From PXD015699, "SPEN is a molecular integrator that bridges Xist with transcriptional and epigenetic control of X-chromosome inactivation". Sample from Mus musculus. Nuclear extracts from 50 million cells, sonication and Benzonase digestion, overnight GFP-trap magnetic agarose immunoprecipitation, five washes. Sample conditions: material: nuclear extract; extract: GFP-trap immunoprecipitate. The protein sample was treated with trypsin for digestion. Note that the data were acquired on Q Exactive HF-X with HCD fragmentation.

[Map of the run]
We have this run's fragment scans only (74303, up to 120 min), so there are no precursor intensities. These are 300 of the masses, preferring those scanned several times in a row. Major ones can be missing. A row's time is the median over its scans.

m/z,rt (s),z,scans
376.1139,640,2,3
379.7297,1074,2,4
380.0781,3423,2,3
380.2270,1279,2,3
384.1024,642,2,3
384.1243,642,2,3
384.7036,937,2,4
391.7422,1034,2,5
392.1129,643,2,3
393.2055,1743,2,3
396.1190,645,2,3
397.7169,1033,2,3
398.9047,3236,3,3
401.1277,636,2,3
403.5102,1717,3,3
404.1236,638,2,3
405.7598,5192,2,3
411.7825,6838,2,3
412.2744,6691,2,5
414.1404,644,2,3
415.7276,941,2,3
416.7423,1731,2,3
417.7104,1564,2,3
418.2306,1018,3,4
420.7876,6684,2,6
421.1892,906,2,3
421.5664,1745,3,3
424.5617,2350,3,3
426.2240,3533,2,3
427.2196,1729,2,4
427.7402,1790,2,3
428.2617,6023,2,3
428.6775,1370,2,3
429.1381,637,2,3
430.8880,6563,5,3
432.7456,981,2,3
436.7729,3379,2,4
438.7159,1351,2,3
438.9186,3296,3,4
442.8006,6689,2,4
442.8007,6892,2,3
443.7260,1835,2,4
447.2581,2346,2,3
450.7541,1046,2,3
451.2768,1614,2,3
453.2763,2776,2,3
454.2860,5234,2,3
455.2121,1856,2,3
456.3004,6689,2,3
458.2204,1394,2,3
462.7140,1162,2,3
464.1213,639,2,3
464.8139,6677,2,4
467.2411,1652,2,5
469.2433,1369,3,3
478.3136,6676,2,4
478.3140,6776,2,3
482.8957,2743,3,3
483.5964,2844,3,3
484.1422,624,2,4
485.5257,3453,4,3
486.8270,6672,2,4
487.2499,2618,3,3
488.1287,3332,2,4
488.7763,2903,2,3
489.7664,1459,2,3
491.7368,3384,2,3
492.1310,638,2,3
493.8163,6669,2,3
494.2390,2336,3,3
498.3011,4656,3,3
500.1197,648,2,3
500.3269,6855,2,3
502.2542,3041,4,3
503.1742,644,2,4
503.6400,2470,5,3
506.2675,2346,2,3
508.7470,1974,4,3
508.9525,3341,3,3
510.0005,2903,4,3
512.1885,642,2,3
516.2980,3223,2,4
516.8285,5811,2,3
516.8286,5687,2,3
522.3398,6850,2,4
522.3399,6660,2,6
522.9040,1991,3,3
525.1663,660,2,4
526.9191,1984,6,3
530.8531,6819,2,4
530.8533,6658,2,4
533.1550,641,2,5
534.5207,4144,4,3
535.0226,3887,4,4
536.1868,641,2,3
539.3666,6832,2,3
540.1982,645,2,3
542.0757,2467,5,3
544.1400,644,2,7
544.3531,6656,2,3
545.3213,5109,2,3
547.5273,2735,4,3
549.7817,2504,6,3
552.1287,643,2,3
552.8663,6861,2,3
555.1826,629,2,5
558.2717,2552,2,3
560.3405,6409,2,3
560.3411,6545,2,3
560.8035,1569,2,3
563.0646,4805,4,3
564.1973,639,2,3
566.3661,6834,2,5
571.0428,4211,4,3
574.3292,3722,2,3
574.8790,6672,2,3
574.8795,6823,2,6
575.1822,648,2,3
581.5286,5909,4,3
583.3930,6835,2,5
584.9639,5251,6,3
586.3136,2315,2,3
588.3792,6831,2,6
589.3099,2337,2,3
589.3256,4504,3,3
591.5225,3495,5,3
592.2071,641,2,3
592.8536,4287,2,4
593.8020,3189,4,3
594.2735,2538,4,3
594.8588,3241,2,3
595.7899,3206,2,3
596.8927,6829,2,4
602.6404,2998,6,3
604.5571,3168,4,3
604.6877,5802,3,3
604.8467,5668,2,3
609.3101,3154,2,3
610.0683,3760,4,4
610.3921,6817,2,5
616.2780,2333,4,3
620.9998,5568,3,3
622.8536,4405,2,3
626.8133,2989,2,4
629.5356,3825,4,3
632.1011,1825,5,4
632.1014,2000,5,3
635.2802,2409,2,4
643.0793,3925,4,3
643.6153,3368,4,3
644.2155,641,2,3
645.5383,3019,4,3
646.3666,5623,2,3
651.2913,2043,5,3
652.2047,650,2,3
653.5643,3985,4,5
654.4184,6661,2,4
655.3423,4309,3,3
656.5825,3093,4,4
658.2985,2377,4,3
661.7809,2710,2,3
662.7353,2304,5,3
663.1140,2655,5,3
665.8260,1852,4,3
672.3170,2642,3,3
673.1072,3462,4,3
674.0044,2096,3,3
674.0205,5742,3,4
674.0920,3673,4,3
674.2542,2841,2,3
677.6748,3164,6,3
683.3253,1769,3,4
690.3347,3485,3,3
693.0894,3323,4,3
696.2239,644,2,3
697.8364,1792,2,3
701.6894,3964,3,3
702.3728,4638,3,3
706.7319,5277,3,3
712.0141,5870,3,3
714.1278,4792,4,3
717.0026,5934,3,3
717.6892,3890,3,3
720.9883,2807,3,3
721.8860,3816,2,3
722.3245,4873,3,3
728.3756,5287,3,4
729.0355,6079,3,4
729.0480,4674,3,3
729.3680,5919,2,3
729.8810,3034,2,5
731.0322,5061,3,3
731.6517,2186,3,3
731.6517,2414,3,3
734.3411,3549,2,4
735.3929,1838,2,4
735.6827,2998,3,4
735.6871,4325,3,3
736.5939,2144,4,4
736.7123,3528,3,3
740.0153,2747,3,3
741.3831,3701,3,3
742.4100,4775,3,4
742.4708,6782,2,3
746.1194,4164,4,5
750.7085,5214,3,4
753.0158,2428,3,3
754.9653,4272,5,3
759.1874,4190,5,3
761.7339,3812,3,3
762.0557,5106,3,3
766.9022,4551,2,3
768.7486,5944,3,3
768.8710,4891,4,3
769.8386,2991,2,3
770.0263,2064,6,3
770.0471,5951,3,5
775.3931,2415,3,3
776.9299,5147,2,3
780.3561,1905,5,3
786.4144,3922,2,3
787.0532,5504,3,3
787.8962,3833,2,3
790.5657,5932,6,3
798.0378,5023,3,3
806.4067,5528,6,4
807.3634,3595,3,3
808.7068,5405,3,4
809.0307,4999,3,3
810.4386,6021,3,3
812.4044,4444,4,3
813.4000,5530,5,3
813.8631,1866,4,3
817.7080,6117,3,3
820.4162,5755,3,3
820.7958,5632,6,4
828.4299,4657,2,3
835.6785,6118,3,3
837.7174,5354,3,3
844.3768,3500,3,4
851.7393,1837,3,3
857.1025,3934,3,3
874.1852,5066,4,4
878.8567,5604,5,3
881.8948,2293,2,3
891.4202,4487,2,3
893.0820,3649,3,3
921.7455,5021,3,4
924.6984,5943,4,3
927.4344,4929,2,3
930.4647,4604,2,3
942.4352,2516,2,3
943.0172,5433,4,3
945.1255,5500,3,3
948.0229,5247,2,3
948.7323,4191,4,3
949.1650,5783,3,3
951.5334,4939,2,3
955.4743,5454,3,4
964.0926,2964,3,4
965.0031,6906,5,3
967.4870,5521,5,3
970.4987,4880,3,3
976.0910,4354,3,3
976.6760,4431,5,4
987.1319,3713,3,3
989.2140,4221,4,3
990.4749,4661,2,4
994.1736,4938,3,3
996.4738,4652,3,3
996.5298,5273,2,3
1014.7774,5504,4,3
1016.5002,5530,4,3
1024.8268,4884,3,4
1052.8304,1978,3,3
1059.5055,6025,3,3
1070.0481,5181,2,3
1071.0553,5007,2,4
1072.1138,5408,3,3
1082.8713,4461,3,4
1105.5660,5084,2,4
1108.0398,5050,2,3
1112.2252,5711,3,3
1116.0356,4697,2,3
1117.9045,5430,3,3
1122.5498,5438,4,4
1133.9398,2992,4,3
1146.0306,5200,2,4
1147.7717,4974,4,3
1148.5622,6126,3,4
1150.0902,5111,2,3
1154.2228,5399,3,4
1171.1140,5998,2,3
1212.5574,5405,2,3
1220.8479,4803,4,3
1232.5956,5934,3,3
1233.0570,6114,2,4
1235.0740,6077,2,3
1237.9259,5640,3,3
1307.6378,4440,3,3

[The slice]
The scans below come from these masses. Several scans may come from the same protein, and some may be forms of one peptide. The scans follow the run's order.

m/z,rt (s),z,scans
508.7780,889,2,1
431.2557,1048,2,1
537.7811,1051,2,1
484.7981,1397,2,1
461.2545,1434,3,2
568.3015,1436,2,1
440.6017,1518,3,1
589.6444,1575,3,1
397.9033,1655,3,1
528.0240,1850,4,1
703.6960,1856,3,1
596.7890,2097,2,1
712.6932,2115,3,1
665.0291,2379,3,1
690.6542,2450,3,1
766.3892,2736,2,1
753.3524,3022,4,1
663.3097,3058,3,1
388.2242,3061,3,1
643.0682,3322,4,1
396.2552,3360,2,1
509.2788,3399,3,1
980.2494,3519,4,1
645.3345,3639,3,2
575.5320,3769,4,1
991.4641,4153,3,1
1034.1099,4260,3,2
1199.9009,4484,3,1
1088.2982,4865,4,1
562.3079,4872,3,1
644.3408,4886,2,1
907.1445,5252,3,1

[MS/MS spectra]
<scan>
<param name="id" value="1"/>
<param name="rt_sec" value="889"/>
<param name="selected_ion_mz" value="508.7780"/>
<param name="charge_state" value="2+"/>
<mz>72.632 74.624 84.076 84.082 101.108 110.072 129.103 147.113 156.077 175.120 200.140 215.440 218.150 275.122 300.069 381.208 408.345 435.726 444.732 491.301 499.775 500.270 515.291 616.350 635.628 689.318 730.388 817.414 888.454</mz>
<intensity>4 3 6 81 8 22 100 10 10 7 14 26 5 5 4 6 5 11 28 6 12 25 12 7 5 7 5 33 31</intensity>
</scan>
Ranking:
- KASNTPRDK [0.99]
Protein: Ribosomal L1 domain-containing protein 1 (Rsl1d1, Q8BVY0)
Fragment matches: imm. K-17 (84.082) | a1 (101.108) | y1-18 (129.103) | y1 (147.113) | b2 (200.140) | b8(2+) (435.726) | y8(2+) (444.732) | parent-18(2+) (499.775) | parent-17(2+) (500.270) | y4 (515.291) | y6 (730.388) | y7 (817.414) | y8 (888.454)

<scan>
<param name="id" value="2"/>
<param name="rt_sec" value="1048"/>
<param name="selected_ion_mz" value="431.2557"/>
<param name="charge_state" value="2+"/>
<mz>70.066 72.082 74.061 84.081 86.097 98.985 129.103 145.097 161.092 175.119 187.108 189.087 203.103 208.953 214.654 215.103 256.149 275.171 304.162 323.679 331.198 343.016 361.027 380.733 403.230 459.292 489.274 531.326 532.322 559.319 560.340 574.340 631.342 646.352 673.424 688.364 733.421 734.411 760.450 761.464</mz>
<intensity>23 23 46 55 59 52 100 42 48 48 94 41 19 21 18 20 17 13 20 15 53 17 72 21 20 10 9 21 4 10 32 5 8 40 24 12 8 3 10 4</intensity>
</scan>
Ranking:
- TSLTKPSK [0.99]
Protein: Sororin (Cdca5, Q9CPY3)
Fragment matches: imm. P (70.066) | a1 (74.061) | imm. K-17 (84.081) | imm. L/I (86.097) | y1-18 (129.103) | a2 (161.092) | b2 (189.087) | y3 (331.198) | y7(2+) (380.733) | y4 (459.292) | y5 (560.340) | y6 (673.424) | y7 (760.450)

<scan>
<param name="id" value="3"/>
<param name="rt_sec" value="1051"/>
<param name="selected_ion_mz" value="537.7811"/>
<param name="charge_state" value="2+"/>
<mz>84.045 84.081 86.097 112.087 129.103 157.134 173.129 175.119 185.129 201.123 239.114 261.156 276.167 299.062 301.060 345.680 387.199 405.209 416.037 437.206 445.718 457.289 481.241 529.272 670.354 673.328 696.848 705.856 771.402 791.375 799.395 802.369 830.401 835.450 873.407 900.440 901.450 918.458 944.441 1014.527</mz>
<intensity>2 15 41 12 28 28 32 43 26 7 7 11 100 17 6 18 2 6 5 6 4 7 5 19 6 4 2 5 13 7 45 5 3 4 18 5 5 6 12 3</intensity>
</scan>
Ranking:
- LAAEREETR [0.99]
Protein: Microprocessor complex subunit DGCR8 (Dgcr8, Q9EQM6)
Fragment matches: imm. E-18 (84.045) | imm. L/I (86.097) | imm. R-17 (112.087) | a2 (157.134) | y1 (175.119) | b2 (185.129) | y2 (276.167) | y5(2+) (345.680) | y3-18 (387.199) | y3 (405.209) | y7-17(2+) (437.206) | y7(2+) (445.718) | y8(2+) (481.241) | parent-17(2+) (529.272) | b6 (670.354) | y5-17 (673.328) | a7 (771.402) | b7 (799.395) | y6-17 (802.369) | y7-17 (873.407) | b8 (900.440) | b8 iso1 (901.450) | y8-17 (944.441)

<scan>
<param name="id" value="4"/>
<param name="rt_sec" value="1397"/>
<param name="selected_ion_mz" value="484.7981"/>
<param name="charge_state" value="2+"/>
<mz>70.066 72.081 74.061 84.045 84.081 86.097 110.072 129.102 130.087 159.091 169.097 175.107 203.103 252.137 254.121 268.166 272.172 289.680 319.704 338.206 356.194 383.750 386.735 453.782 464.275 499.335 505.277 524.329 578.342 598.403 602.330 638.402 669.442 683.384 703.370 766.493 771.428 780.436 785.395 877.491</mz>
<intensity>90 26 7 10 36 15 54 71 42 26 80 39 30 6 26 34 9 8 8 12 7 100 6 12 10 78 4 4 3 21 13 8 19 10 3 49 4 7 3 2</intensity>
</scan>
Ranking:
- TTPAVPVRK [0.99]
Protein: Sororin (Cdca5, Q9CPY3)
Fragment matches: imm. P (70.066) | imm. V (72.081) | a1 (74.061) | imm. K-17 (84.081) | y1-18 (129.102) | y1-17 (130.087) | internal PA (169.097) | a2 (175.107) | b2 (203.103) | internal PAV (268.166) | y7(2+) (383.750) | y4 (499.335) | y5 (598.403) | y6 (669.442) | y7 (766.493)

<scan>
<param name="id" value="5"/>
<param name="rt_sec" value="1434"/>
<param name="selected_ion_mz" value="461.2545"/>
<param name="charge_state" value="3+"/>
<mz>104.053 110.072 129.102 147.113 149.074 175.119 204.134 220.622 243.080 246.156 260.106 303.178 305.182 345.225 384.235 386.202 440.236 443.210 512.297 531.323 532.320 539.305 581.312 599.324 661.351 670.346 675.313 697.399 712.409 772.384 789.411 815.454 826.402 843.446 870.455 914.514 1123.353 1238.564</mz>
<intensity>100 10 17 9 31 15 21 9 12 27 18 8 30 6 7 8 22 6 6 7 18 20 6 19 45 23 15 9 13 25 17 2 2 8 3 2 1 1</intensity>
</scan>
Ranking:
- RQVQSLMVHQR [0.99]
Protein: SWI/SNF-related matrix-associated actin-dependent regulator of chromatin subfamily E member 1 (Smarce1, O54941)
Fragment matches: imm. M (104.053) | imm. H (110.072) | y1 (175.119) | y3(2+) (220.622) | y2 (303.178) | b3 (384.235) | y3 (440.236) | b4 (512.297) | y4 (539.305) | b5-18 (581.312) | b5 (599.324) | y5 (670.346) | b6 (712.409) | a7 (815.454) | b7 (843.446) | y7 (870.455)

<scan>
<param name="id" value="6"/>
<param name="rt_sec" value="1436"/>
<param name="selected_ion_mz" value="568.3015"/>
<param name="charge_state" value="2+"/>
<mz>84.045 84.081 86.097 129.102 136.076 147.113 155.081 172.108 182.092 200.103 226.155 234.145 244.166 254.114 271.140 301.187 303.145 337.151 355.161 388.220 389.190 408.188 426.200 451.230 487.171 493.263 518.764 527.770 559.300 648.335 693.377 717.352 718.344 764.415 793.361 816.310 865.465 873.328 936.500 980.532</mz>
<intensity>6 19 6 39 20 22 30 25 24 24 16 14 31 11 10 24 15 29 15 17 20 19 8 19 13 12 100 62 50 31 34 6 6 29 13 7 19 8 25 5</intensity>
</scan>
Ranking:
- QAATALSTGTSK [0.99]
Protein: E3 ubiquitin-protein ligase SIAH1B (Siah1b, Q06985)
Fragment matches: imm. Q-17 (84.045) | imm. K-17 (84.081) | imm. L/I (86.097) | y1-18 (129.102) | y1 (147.113) | a2 (172.108) | b2-18 (182.092) | b2 (200.103) | y2 (234.145) | b3-17 (254.114) | b3 (271.140) | b4-17 (355.161) | b5-17 (426.200) | y5 (493.263) | parent-18(2+) (559.300) | y7 (693.377) | y8 (764.415) | y9 (865.465) | y10 (936.500)

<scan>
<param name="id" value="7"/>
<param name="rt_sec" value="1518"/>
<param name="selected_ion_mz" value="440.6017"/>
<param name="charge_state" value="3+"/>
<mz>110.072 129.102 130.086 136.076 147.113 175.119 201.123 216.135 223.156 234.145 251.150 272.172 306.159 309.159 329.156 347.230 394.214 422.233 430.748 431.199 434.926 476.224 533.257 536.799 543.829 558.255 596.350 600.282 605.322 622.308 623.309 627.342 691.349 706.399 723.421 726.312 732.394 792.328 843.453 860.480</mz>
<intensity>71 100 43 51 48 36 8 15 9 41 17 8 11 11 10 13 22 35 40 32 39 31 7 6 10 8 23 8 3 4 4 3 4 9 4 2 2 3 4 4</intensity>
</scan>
Ranking:
- KNRPNLHILSK [0.99]
Protein: Microprocessor complex subunit DGCR8 (Dgcr8, Q9EQM6)
Fragment matches: imm. H (110.072) | y1-18 (129.102) | y1-17 (130.086) | y1 (147.113) | internal LS (201.123) | y2-18 (216.135) | internal LH-28 (223.156) | y2 (234.145) | internal LH (251.150) | y3 (347.230) | b7-17(2+) (422.233) | b7(2+) (430.748) | parent-17(3+) (434.926) | b9(2+) (543.829) | y10(2+) (596.350) | b6-17 (706.399) | b6 (723.421) | b7-17 (843.453) | b7 (860.480)

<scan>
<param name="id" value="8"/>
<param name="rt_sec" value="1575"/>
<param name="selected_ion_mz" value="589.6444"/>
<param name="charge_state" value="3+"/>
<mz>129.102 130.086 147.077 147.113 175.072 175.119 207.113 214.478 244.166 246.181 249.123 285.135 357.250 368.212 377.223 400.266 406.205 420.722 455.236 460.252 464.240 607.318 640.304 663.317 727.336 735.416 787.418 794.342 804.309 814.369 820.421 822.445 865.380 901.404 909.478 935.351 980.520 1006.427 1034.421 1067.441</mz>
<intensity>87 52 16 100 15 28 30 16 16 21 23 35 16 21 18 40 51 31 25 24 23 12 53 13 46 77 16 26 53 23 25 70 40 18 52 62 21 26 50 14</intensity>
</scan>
Ranking:
- EFRKPEASSFSTPRK [0.90]
Protein: Ribosomal L1 domain-containing protein 1 (Rsl1d1, Q8BVY0)
Fragment matches: y1-18 (129.102) | y1-17 (130.086) | y1 (147.113) | a2 (249.123) | y6(2+) (368.212) | y3 (400.266) | b7-18(2+) (420.722) | b8-18(2+) (464.240) | y6 (735.416) | b6 (787.418) | y7 (822.445) | y8 (909.478) | y9 (980.520)

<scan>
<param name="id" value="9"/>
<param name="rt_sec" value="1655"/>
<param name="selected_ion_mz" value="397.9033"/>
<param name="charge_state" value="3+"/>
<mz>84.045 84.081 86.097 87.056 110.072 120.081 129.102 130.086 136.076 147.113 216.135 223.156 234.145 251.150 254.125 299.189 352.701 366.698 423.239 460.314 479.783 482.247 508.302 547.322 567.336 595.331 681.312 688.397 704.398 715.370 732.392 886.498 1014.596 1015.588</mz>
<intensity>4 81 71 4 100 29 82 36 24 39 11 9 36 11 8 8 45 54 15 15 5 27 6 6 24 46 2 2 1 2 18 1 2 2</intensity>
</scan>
Relative to scan 7, this peptide measures about 128.10 Da lighter. The peaks in common include that scan's y1 and y2. Moved by the same mass, divided by the ion's charge: scan 7's b6 to 595.331 (b5 here), b7 to 732.392 (b6 here), b7(2+) to 366.698 (b6(2+) here), b9(2+) to 479.783 (b8(2+) here).
Ranking:
- NRPNLHILSK [0.99]
Protein: Microprocessor complex subunit DGCR8 (Dgcr8, Q9EQM6)
Fragment matches: imm. K-17 (84.081) | imm. L/I (86.097) | a1 (87.056) | imm. H (110.072) | y1-18 (129.102) | y1-17 (130.086) | y1 (147.113) | y2-18 (216.135) | internal LH-28 (223.156) | y2 (234.145) | internal LH (251.150) | b2-17 (254.125) | y5(2+) (299.189) | b6(2+) (366.698) | b7(2+) (423.239) | y4 (460.314) | b8(2+) (479.783) | b4 (482.247) | a5 (567.336) | b5 (595.331) | a6 (704.398) | b6-17 (715.370) | b6 (732.392)

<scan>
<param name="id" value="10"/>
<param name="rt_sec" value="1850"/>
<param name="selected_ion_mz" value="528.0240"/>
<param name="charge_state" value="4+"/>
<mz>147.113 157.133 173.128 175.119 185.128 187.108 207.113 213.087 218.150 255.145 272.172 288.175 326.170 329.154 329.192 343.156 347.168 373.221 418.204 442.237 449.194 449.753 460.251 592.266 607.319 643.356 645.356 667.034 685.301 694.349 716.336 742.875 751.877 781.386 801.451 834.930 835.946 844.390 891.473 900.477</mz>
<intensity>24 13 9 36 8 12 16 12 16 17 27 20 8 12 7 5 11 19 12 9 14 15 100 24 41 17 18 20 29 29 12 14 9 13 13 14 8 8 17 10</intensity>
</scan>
Ranking:
- KDVQEFRKPEASSFSTPR [0.90]
Protein: Ribosomal L1 domain-containing protein 1 (Rsl1d1, Q8BVY0)
Fragment matches: y1 (175.119) | y2-17 (255.145) | y2 (272.172) | b3-17 (326.170) | y3 (373.221) | y8-17(2+) (418.204) | y4-18 (442.237) | y4 (460.251) | y5 (607.319) | y6 (694.349) | b13-18(2+) (742.875) | b13(2+) (751.877) | y7 (781.386)

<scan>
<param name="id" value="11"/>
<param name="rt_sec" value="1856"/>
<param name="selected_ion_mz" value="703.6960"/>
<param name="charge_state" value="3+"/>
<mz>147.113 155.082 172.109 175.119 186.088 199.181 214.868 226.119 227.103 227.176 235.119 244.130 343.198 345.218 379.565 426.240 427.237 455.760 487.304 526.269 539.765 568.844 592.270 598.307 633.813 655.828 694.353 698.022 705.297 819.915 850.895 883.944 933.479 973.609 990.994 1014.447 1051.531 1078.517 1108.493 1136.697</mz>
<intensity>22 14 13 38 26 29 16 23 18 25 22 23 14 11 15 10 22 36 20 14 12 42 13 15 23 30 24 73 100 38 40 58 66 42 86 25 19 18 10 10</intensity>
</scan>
Ranking:
- KDVQEFRKPEASSFSTPR [0.90]
Protein: Ribosomal L1 domain-containing protein 1 (Rsl1d1, Q8BVY0)
Fragment matches: y1 (175.119) | b2-18 (226.119) | b2-17 (227.103) | b2 (244.130) | b3 (343.198) | y10(2+) (539.765) | y6 (694.353) | parent-17(3+) (698.022) | y14(2+) (819.915) | y15(2+) (883.944) | y16(2+) (933.479) | y17(2+) (990.994) | y10 (1078.517)

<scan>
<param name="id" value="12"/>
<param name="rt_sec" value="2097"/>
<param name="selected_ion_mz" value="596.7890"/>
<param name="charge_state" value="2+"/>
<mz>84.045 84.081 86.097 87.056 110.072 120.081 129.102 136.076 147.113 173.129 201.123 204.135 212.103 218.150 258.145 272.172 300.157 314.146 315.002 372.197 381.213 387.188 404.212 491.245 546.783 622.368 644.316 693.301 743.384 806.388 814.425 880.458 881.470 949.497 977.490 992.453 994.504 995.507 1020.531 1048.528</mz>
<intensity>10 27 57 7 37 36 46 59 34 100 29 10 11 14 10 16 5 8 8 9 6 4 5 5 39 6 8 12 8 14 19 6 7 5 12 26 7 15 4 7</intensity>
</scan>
Ranking:
- SLGELDSSAEGK [0.99]
Protein: Microtubule cross-linking factor 1 (Mtcl1, Q3UHU5)
Fragment matches: imm. E-18 (84.045) | imm. K-17 (84.081) | imm. L/I (86.097) | y1-18 (129.102) | y1 (147.113) | a2 (173.129) | b2 (201.123) | y2 (204.135) | b3 (258.145) | internal LGE (300.157) | b4 (387.188) | y4 (404.212) | y5 (491.245) | y7 (693.301) | y8 (806.388) | y10 (992.453)

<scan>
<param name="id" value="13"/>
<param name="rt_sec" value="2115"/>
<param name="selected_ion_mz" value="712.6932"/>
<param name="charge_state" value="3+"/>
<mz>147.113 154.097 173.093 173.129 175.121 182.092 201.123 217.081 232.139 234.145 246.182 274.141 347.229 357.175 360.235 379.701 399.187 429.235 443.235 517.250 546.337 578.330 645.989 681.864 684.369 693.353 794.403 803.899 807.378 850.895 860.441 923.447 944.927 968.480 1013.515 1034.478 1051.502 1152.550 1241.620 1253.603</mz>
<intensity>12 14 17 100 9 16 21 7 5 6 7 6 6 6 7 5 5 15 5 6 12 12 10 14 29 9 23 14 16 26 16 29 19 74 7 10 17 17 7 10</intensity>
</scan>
Ranking:
- SISEIEDHNRQLTHELSK [0.90]
Protein: Microtubule cross-linking factor 1 (Mtcl1, Q3UHU5)
Fragment matches: y1 (147.113) | a2 (173.129) | b2 (201.123) | internal SE (217.081) | y2 (234.145) | y3 (347.229) | b4-18 (399.187) | y16(3+) (645.989) | y11(2+) (681.864) | y13(2+) (803.899) | y14(2+) (860.441) | y16(2+) (968.480)
Probable second peptide in the scan: TATTQETDGFQVK/2 at m/z 713.35, with b2 (173.093) | y2 (246.182) | b3 (274.141) | y5 (578.330) | y6 (693.353) | y7 (794.403) | y8 (923.447) | y9 (1051.502) | y10 (1152.550) | y11 (1253.603)

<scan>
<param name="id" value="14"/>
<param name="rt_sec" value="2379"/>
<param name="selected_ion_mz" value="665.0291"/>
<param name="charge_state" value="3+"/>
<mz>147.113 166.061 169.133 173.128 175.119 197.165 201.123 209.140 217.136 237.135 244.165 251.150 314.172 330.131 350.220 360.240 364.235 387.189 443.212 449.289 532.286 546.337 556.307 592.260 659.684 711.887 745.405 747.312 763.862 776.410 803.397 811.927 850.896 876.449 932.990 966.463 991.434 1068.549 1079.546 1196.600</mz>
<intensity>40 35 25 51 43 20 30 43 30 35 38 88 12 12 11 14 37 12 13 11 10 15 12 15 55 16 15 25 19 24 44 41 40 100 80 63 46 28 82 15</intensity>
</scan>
Ranking:
- KLEAELLQIEERHQEK [0.99]
Protein: SWI/SNF-related matrix-associated actin-dependent regulator of chromatin subfamily E member 1 (Smarce1, O54941)
Fragment matches: y1 (147.113) | internal LEA (314.172) | internal EAE (330.131) | y3-17 (387.189) | internal LEAE (443.212) | y11(2+) (711.887) | y12(2+) (776.410) | y13(2+) (811.927) | y14(2+) (876.449) | y15(2+) (932.990) | y8 (1068.549) | y9 (1196.600)

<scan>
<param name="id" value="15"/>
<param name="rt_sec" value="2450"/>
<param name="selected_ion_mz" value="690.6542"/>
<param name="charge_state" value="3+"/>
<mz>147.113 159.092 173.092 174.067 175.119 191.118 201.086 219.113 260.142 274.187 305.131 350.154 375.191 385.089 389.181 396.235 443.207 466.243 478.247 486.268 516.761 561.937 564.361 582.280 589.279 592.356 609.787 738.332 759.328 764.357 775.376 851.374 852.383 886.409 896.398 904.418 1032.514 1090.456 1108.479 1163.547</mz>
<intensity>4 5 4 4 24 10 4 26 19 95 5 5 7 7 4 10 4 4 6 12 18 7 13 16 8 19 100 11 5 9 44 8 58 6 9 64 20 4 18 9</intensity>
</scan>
Ranking:
- AEADRPPDPWADRTEMGR [0.90]
Protein: Microtubule cross-linking factor 1 (Mtcl1, Q3UHU5)
Fragment matches: imm. W (159.092) | a2 (173.092) | y1 (175.119) | b2 (201.086) | y6(2+) (375.191) | internal DRPP (466.243) | y10(2+) (609.787) | y13(2+) (764.357) | b8 (852.383)

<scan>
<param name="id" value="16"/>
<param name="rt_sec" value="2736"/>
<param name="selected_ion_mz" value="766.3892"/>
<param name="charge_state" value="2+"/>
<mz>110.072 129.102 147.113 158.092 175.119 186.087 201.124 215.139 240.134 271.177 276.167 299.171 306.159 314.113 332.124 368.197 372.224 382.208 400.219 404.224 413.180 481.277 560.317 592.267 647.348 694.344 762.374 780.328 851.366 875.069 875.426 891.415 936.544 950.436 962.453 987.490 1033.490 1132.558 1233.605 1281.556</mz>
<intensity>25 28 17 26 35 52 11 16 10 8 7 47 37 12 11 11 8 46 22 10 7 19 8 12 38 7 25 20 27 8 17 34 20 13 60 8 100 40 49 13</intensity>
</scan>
Ranking:
- NALTVAAEDSGVQTR [0.99]
Protein: Supervillin (Svil, Q8K4L3)
Fragment matches: a2 (158.092) | y1 (175.119) | b2 (186.087) | internal TV (201.124) | internal LT (215.139) | a3 (271.177) | y2 (276.167) | b3 (299.171) | a4 (372.224) | b4-18 (382.208) | b4 (400.219) | y3 (404.224) | b5-18 (481.277) | y5 (560.317) | y6 (647.348) | y7 (762.374) | y8 (891.415) | y9 (962.453) | y10 (1033.490) | y11 (1132.558) | y12 (1233.605)

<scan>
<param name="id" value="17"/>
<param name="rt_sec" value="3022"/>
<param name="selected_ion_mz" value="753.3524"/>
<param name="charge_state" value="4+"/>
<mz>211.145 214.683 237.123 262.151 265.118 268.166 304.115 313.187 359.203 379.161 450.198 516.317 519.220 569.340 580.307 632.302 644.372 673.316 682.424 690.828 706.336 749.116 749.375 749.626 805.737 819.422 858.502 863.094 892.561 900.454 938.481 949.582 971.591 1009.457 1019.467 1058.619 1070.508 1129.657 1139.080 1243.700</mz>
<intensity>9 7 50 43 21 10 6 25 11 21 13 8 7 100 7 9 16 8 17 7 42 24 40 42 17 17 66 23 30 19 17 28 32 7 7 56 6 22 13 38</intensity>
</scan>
Ranking:
- QTSEEKPKDSEELEYFNHISIEDSR [0.60]
- none of these [0.40]
Protein: Microprocessor complex subunit DGCR8 (Dgcr8, Q9EQM6), if the peptide is right
Fragment matches: y2 (262.151) | y11(2+) (690.828) | y6 (706.336) | y7 (819.422) | y8-18 (938.481) | y9 (1070.508)
Probable second peptide in the scan: QAILGDHPSSFRHDGYGSHGPLLPLPSR/4 at m/z 753.64, with b3 (313.187) | y3 (359.203) | y5 (569.340) | y6 (682.424) | y8 (892.561) | y9 (949.582)

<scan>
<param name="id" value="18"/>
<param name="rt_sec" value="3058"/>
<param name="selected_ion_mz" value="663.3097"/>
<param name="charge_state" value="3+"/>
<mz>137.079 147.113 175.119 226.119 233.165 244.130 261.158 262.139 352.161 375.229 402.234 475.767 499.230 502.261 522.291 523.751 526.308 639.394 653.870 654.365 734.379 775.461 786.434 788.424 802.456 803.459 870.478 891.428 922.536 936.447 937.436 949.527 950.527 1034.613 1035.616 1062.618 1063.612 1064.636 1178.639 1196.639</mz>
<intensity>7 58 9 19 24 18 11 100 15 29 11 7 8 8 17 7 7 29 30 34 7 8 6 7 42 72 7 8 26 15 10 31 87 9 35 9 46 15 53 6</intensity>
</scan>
Ranking:
- VDHFWGLDDDGDLKGGNK [0.90]
Protein: SUN domain-containing protein 1 (Sun1, Q9D666)
Fragment matches: y1 (147.113) | y2-17 (244.130) | y2 (261.158) | b3 (352.161) | b4 (499.230) | y8 (788.424)

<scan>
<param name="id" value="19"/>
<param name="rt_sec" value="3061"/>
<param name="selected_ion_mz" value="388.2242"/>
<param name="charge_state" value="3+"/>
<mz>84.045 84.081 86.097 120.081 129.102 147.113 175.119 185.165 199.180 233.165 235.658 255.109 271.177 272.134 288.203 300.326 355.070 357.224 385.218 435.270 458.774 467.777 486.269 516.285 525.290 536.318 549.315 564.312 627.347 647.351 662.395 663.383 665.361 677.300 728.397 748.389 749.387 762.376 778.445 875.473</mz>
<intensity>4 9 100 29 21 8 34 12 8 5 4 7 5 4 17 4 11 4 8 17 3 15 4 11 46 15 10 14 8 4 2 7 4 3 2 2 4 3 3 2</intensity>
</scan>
Ranking:
- LDRLETFLR [0.99]
Protein: Supervillin (Svil, Q8K4L3)
Fragment matches: imm. E-18 (84.045) | imm. L/I (86.097) | imm. F (120.081) | y1 (175.119) | y2-17 (271.177) | internal DR (272.134) | y2 (288.203) | a3 (357.224) | b3 (385.218) | y3 (435.270) | y7-18(2+) (458.774) | y7(2+) (467.777) | y8-18(2+) (516.285) | y8(2+) (525.290) | y4 (536.318) | b5 (627.347) | y5-18 (647.351) | y5 (665.361) | b6 (728.397) | y6 (778.445)

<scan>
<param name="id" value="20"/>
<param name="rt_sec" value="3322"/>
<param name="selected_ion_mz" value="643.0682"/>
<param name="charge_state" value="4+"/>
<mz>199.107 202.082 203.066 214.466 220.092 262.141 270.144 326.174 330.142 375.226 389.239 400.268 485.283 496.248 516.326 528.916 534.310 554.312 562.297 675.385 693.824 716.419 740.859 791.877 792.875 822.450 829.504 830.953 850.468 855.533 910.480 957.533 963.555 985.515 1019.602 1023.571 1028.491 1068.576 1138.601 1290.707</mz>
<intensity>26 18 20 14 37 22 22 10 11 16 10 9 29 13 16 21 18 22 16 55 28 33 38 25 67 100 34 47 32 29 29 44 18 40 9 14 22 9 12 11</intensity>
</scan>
Ranking:
- RYELLFYPTDGSVEMHDVKNR [0.90]
Protein: Nucleoside diphosphate kinase homolog 7 (Nme7, Q9QXL8)
Fragment matches: y4 (516.326) | y14(3+) (528.916) | b4 (562.297) | b5 (675.385) | y12(2+) (693.824) | y14(2+) (792.875) | b6 (822.450) | b7 (985.515) | y8 (1028.491)
Probable second peptide in the scan: SNQQLVDIIEK/2 at m/z 643.85, with b2 (202.082) | b3 (330.142) | y3 (389.239) | y6 (716.419) | y7 (829.504)

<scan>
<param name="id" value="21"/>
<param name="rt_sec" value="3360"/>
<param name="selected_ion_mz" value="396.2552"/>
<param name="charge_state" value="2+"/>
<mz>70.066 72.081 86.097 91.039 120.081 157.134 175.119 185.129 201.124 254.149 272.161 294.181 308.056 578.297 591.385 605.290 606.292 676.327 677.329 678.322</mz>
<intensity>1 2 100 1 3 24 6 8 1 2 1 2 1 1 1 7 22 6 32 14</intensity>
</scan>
Ranking:
- LSALLFK [0.80]
- LSAILFK [0.10]
Mass alone cannot separate the I and L versions.
Protein: Bromodomain PHD finger transcription factor (Bptf, A2A654)
Fragment matches (first sequence): imm. L/I (86.097) | imm. F (120.081) | internal AL-28 (157.134) | internal AL (185.129) | b2 (201.124) | b3-18 (254.149) | b3 (272.161) | y2 (294.181) | y5 (591.385)

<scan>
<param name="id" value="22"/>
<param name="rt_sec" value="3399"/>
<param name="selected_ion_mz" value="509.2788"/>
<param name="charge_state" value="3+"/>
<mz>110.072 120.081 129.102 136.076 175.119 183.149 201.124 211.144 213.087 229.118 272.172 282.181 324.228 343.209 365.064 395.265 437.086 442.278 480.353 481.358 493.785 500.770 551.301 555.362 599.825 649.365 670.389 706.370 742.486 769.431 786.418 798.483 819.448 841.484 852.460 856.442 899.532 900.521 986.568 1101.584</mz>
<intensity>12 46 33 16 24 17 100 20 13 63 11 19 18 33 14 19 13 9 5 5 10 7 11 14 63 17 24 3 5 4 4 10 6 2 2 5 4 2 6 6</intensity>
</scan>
Ranking:
- DLVPDSTKDLVPAR [0.99]
Protein: Sororin (Cdca5, Q9CPY3)
Fragment matches: y1 (175.119) | a2 (201.124) | internal PD (213.087) | b2 (229.118) | y3 (343.209) | y4 (442.278) | y9(2+) (493.785) | y10(2+) (551.301) | y5 (555.362) | y11(2+) (599.825) | y12(2+) (649.365) | y6 (670.389) | y7 (798.483) | b8 (856.442) | y8 (899.532) | y9 (986.568) | y10 (1101.584)

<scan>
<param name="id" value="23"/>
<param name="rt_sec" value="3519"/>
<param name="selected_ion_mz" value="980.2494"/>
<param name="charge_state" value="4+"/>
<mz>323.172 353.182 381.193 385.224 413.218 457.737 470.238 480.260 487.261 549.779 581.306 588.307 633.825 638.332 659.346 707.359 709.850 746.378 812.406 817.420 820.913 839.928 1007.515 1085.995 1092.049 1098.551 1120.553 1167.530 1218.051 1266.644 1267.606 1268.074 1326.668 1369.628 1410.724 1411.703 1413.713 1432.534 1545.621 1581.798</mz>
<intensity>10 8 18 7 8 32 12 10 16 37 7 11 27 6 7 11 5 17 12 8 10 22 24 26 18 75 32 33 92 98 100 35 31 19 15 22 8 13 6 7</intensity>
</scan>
Ranking:
- VESKEPSLHPPPSPGTPSATSVGPPAFPAPSPASATPSQR [0.90]
Protein: Taperin (Tprn, A2AI08)
Fragment matches: internal GPPA (323.172) | internal PGTP (353.182) | internal PPAF (413.218) | y9(2+) (457.737) | y4-17 (470.238) | y4 (487.261) | y11(2+) (549.779) | internal PPAFPA (581.306) | y5 (588.307) | y13(2+) (633.825) | y6 (659.346) | y14(2+) (707.359) | y7 (746.378) | b16-17(2+) (812.406) | y8 (817.420) | b16(2+) (820.913) | y17(2+) (839.928) | b9 (1007.515) | b22(2+) (1092.049) | y11 (1098.551) | b23(2+) (1120.553) | y13 (1266.644) | b27(2+) (1326.668) | b29(2+) (1410.724) | y14 (1413.713) | y16 (1581.798)

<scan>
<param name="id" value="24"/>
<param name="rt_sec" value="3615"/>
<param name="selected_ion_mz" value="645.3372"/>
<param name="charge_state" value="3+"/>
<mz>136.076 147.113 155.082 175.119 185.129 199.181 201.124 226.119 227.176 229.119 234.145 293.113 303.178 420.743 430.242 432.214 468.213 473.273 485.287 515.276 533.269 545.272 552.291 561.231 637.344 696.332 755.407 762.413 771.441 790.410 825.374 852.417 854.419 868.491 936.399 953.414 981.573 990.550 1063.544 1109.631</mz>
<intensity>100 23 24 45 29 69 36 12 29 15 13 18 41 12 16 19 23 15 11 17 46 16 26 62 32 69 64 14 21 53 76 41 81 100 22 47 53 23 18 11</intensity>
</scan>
Ranking:
- LLAARDDLLQEYTEQR [0.99]
Protein: Supervillin (Svil, Q8K4L3)
Fragment matches: imm. Y (136.076) | y1 (175.119) | internal LA (185.129) | a2 (199.181) | internal DL-28 (201.124) | b2 (227.176) | internal DL (229.119) | internal EY (293.113) | y2 (303.178) | y7-18(2+) (468.213) | y4 (533.269) | y5 (696.332) | b7 (755.407) | y6 (825.374) | y14(2+) (854.419) | b8 (868.491) | y7-17 (936.399) | b9 (981.573) | b10 (1109.631)

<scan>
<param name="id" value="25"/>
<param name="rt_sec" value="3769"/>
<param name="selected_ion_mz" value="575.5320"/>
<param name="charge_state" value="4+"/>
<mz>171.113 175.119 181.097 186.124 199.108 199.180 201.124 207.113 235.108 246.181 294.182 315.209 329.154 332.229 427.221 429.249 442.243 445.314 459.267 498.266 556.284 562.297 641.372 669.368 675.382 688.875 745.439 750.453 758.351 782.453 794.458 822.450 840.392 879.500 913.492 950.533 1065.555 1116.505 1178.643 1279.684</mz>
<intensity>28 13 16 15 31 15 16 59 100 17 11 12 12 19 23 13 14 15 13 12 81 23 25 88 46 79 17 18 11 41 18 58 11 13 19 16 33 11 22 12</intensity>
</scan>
Against scan 20, this peptide measures about 270.14 Da lighter. The peaks in common include scan 20's b4, b5 and b6. Moved by the same mass: scan 20's y4 to 246.181 (y2 here), y8 to 758.351 (y6 here).
Ranking:
- RYELLFYPTDGSVEMHDVK [0.90]
Protein: Nucleoside diphosphate kinase homolog 7 (Nme7, Q9QXL8)
Fragment matches: y2 (246.181) | y4 (498.266) | b4 (562.297) | b5 (675.382) | y6 (758.351) | a6 (794.458) | b6 (822.450) | y7-17 (840.392) | y10 (1116.505)
Probable second peptide in the scan: YAIPTIDAEAYAIGKK/3 at m/z 575.31, with b2 (235.108) | y3 (332.229) | y4 (445.314) | y7 (750.453) | y9 (950.533) | y10 (1065.555) | y11 (1178.643) | y12 (1279.684)

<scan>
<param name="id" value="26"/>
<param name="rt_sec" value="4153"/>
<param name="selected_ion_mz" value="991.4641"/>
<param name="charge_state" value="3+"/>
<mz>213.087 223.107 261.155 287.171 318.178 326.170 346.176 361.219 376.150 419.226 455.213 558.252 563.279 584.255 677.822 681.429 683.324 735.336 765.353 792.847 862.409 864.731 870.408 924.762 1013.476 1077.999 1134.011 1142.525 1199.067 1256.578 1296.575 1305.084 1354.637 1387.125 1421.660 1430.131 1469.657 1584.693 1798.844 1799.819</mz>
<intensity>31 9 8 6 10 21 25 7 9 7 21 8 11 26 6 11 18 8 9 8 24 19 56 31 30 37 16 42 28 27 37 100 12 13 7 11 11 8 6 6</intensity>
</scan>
Ranking:
- ISYPDLEEVQTLDDTERGSGGFGSTGKN [0.99]
Protein: Deoxyuridine 5'-triphosphate nucleotidohydrolase (Dut, Q9CQ43)
Fragment matches: internal PD (213.087) | y2 (261.155) | internal TGK (287.171) | y3 (318.178) | internal PDL (326.170) | b3-18 (346.176) | internal YPD (376.150) | y4 (419.226) | internal PDLE (455.213) | b5-18 (558.252) | y6 (563.279) | internal PDLEE (584.255) | y14(2+) (677.822) | internal PDLEEV (683.324) | y15(2+) (735.336) | y16(2+) (792.847) | y25(3+) (870.408) | y26(3+) (924.762) | y20(2+) (1013.476) | y21(2+) (1077.999) | y22-17(2+) (1134.011) | y22(2+) (1142.525) | y23(2+) (1199.067) | y24(2+) (1256.578) | y25-17(2+) (1296.575) | y14 (1354.637) | y15 (1469.657) | y16 (1584.693) | y18 (1798.844)

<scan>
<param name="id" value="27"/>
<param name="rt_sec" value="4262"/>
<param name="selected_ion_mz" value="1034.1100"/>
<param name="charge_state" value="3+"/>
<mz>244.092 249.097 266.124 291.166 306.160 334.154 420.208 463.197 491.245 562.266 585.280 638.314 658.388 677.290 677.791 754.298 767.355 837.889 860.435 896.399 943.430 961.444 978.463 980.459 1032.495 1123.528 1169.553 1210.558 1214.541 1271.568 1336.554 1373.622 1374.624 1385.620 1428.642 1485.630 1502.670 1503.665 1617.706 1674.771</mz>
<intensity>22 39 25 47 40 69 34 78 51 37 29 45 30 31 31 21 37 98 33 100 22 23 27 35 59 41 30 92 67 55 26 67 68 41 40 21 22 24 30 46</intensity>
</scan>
Ranking:
- QHPLADGSATMEDMNEYSNIEEFAEGSK [0.90]
Protein: Heterogeneous nuclear ribonucleoprotein D-like (Hnrnpdl, D3YTQ3)
Fragment matches: internal NE (244.092) | b2-17 (249.097) | b2 (266.124) | y3 (291.166) | y4 (420.208) | y5 (491.245) | y10(2+) (562.266) | y6 (638.314) | b13(2+) (677.290) | b13(2+) iso1 (677.791) | y7 (767.355) | y8 (896.399) | b10-17 (961.444) | b10 (978.463) | y10 (1123.528) | y11 (1210.558) | b13-17 (1336.554) | y12 (1373.622) | y12 iso1 (1374.624) | y13-17 (1485.630) | y13 (1502.670) | y13 iso1 (1503.665)

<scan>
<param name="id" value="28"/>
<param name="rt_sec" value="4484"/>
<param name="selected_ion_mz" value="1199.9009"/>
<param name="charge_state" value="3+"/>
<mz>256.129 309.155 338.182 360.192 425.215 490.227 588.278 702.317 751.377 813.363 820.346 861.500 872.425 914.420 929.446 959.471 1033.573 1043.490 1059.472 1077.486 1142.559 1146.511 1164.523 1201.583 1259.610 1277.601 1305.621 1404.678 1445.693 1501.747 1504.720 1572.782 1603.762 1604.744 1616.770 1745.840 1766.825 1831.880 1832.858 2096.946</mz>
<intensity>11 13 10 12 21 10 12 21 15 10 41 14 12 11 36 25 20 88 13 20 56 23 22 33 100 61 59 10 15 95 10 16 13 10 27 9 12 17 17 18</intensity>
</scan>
Ranking:
- DSTAITHSTYSLPASAYSQDPVYVNGGLNYSYR [0.99]
Protein: Nucleolar protein 4-like (Nol4l, Q6DIB4)
Fragment matches: internal PAS (256.129) | y2 (338.182) | internal PVY (360.192) | y3 (425.215) | internal PASAY (490.227) | y4 (588.278) | y5 (702.317) | y13(2+) (751.377) | y7 (872.425) | b9 (914.420) | y8 (929.446) | y9 (1043.490) | b10-18 (1059.472) | b10 (1077.486) | y10 (1142.559) | b11-18 (1146.511) | b11 (1164.523) | b12 (1277.601) | y11 (1305.621) | y12 (1404.678) | b14 (1445.693) | y13 (1501.747) | b16 (1603.762) | y14 (1616.770) | b17 (1766.825) | b20 (2096.946)

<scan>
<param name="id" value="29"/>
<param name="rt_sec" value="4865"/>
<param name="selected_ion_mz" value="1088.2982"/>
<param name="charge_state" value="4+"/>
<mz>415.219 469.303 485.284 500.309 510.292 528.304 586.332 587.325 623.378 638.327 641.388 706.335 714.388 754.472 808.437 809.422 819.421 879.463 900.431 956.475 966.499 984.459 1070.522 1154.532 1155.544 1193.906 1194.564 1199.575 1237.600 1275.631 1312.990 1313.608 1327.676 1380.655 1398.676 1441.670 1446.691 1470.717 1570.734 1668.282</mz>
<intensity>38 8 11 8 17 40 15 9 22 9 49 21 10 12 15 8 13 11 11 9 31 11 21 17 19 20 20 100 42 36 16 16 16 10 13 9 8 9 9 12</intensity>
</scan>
Ranking:
- ATLEILIPDFVKQTSEEKPKDSEELEYFNHISIEDSR [0.90]
Protein: Microprocessor complex subunit DGCR8 (Dgcr8, Q9EQM6)
Fragment matches: b4 (415.219) | internal LEIL (469.303) | a5 (500.309) | b5-18 (510.292) | b5 (528.304) | b6-18 (623.378) | b6 (641.388) | y6 (706.335) | b7 (754.472) | y7 (819.421) | y8 (956.475) | y16(2+) (984.459) | y9 (1070.522) | y19(2+) (1154.532) | y30(3+) (1199.575) | y11 (1380.655) | y24(2+) (1441.670)

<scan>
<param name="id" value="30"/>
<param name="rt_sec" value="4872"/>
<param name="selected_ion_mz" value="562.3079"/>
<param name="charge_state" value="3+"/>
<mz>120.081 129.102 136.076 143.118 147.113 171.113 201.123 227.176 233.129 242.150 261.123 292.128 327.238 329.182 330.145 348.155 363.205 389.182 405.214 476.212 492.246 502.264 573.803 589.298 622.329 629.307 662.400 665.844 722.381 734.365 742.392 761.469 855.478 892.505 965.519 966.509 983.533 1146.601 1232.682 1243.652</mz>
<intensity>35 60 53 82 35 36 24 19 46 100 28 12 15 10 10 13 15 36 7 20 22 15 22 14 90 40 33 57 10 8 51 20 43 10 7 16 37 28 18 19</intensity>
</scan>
Ranking:
- AGLLSPYQILHECLK [0.99]
Protein: Microprocessor complex subunit DGCR8 (Dgcr8, Q9EQM6)
Fragment matches: y1-18 (129.102) | imm. Y (136.076) | y1 (147.113) | internal LS (201.123) | internal LL (227.176) | internal PY-28 (233.129) | b3 (242.150) | internal PY (261.123) | internal YQ (292.128) | internal SPY-18 (330.145) | internal SPY (348.155) | y3 (363.205) | internal PYQ (389.182) | internal YQI (405.214) | internal SPYQ (476.212) | y4 (492.246) | internal PYQI (502.264) | y9(2+) (573.803) | y10(2+) (622.329) | y5 (629.307) | y11(2+) (665.844) | y12(2+) (722.381) | y6 (742.392) | y7 (855.478) | y8-18 (965.519) | y8-17 (966.509) | y8 (983.533) | y9 (1146.601) | y10 (1243.652)
Probable second peptide in the scan: AVITEEFKVPDKMVGFIIGR/4 at m/z 563.07, with b2 (171.113) | y6 (662.400) | y7 (761.469) | y8 (892.505) | y11 (1232.682)

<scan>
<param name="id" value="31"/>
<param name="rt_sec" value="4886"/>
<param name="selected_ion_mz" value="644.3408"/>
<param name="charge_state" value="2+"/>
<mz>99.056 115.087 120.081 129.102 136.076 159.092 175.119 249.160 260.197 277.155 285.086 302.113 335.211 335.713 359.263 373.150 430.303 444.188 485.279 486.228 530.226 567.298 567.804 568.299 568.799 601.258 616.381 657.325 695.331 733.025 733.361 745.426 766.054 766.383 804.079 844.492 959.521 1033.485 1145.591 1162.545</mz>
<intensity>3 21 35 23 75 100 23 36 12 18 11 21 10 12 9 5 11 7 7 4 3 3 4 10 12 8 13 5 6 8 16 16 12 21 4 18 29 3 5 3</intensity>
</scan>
Ranking:
- AAWDVEWAVLK [0.99]
Protein: Microtubule cross-linking factor 1 (Mtcl1, Q3UHU5)
Fragment matches: a2 (115.087) | y1-18 (129.102) | imm. W (159.092) | y2 (260.197) | y3 (359.263) | internal AWD (373.150) | y4 (430.303) | b4 (444.188) | internal WDVE (530.226) | y5 (616.381) | y6 (745.426) | y7 (844.492) | y8 (959.521) | y9 (1145.591)

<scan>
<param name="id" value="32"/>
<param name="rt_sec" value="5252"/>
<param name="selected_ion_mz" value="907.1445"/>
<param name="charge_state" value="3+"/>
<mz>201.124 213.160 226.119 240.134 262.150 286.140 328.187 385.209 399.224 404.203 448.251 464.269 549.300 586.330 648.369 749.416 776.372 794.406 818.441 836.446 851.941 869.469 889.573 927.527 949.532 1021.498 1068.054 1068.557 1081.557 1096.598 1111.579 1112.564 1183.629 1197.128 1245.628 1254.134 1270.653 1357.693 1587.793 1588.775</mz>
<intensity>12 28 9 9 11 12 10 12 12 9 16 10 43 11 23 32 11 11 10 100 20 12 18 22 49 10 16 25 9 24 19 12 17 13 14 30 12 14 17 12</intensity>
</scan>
Ranking:
- IVDGLSPLSHLTESSSFLSTVTSVSR [0.99]
Protein: Microtubule cross-linking factor 1 (Mtcl1, Q3UHU5)
Fragment matches: internal LS (201.124) | b2 (213.160) | y2 (262.150) | internal DGL (286.140) | b3 (328.187) | b4 (385.209) | y4 (448.251) | y5 (549.300) | y6 (648.369) | y7 (749.416) | y15(2+) (794.406) | y8-18 (818.441) | y8 (836.446) | y9 (949.532) | y20(2+) (1068.054) | y20(2+) iso1 (1068.557) | y10 (1096.598) | y21(2+) (1111.579) | y11 (1183.629) | y24-17(2+) (1245.628) | y24(2+) (1254.134) | y12 (1270.653) | y13 (1357.693) | y15 (1587.793)

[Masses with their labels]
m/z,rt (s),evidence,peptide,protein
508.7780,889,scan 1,KASNTPRDK,Rsl1d1
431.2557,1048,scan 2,TSLTKPSK,Cdca5
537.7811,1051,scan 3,LAAEREETR,Dgcr8
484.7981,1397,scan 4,TTPAVPVRK,Cdca5
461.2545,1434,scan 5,RQVQSLMVHQR,Smarce1
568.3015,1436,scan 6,QAATALSTGTSK,Siah1b
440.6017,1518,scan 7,KNRPNLHILSK,Dgcr8
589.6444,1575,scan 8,EFRKPEASSFSTPRK,Rsl1d1
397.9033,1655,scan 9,NRPNLHILSK,Dgcr8
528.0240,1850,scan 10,KDVQEFRKPEASSFSTPR,Rsl1d1
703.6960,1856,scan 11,KDVQEFRKPEASSFSTPR,Rsl1d1
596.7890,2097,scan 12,SLGELDSSAEGK,Mtcl1
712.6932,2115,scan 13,SISEIEDHNRQLTHELSK,Mtcl1
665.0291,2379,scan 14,KLEAELLQIEERHQEK,Smarce1
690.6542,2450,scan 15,AEADRPPDPWADRTEMGR,Mtcl1
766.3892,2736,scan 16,NALTVAAEDSGVQTR,Svil
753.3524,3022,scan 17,QTSEEKPKDSEELEYFNHISIEDSR (uncertain),"Dgcr8, if the peptide is right"
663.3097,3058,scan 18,VDHFWGLDDDGDLKGGNK,Sun1
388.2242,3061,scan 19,LDRLETFLR,Svil
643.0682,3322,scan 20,RYELLFYPTDGSVEMHDVKNR,Nme7
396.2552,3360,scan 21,LSALLFK (I or L uncertain),Bptf
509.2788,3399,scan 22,DLVPDSTKDLVPAR,Cdca5
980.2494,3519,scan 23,VESKEPSLHPPPSPGTPSATSVGPPAFPAPSPASATPSQR,Tprn
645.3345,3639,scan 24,LLAARDDLLQEYTEQR,Svil
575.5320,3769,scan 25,RYELLFYPTDGSVEMHDVK,Nme7
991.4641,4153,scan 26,ISYPDLEEVQTLDDTERGSGGFGSTGKN,Dut
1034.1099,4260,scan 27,QHPLADGSATMEDMNEYSNIEEFAEGSK,Hnrnpdl
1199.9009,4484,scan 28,DSTAITHSTYSLPASAYSQDPVYVNGGLNYSYR,Nol4l
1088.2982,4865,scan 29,ATLEILIPDFVKQTSEEKPKDSEELEYFNHISIEDSR,Dgcr8
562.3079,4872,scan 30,AGLLSPYQILHECLK,Dgcr8
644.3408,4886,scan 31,AAWDVEWAVLK,Mtcl1
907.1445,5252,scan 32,IVDGLSPLSHLTESSSFLSTVTSVSR,Mtcl1

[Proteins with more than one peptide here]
- Scans 1, 8, 10 and 11: 3 peptides of Ribosomal L1 domain-containing protein 1 (Rsl1d1, Q8BVY0). These scans cover residues 414-432 and 436-444 of its 452 residues.
- Scans 2, 4 and 22: 3 peptides of Sororin (Cdca5, Q9CPY3). These scans cover residues 19-26, 47-55 and 203-216 of its 264 residues.
- Scans 3, 7, 9, 29 and 30: 5 peptides of Microprocessor complex subunit DGCR8 (Dgcr8, Q9EQM6). These scans cover residues 571-607, 615-629, 724-734 and 742-750 of its 773 residues. Scan 17 may belong here too.
- Scans 5 and 14: 2 peptides of SWI/SNF-related matrix-associated actin-dependent regulator of chromatin subfamily E member 1 (Smarce1, O54941). These scans cover residues 229-255 of its 411 residues.
- Scans 12, 13, 15, 31 and 32: 5 peptides of Microtubule cross-linking factor 1 (Mtcl1, Q3UHU5). These scans cover residues 643-660, 886-911, 1164-1174, 1187-1198 and 1429-1446 of its 1945 residues.
- Scans 16, 19 and 24: 3 peptides of Supervillin (Svil, Q8K4L3). These scans cover residues 911-925, 1223-1231 and 1323-1338 of its 2170 residues.
- Scans 20 and 25: 2 peptides of Nucleoside diphosphate kinase homolog 7 (Nme7, Q9QXL8). These scans cover residues 42-62 of its 395 residues.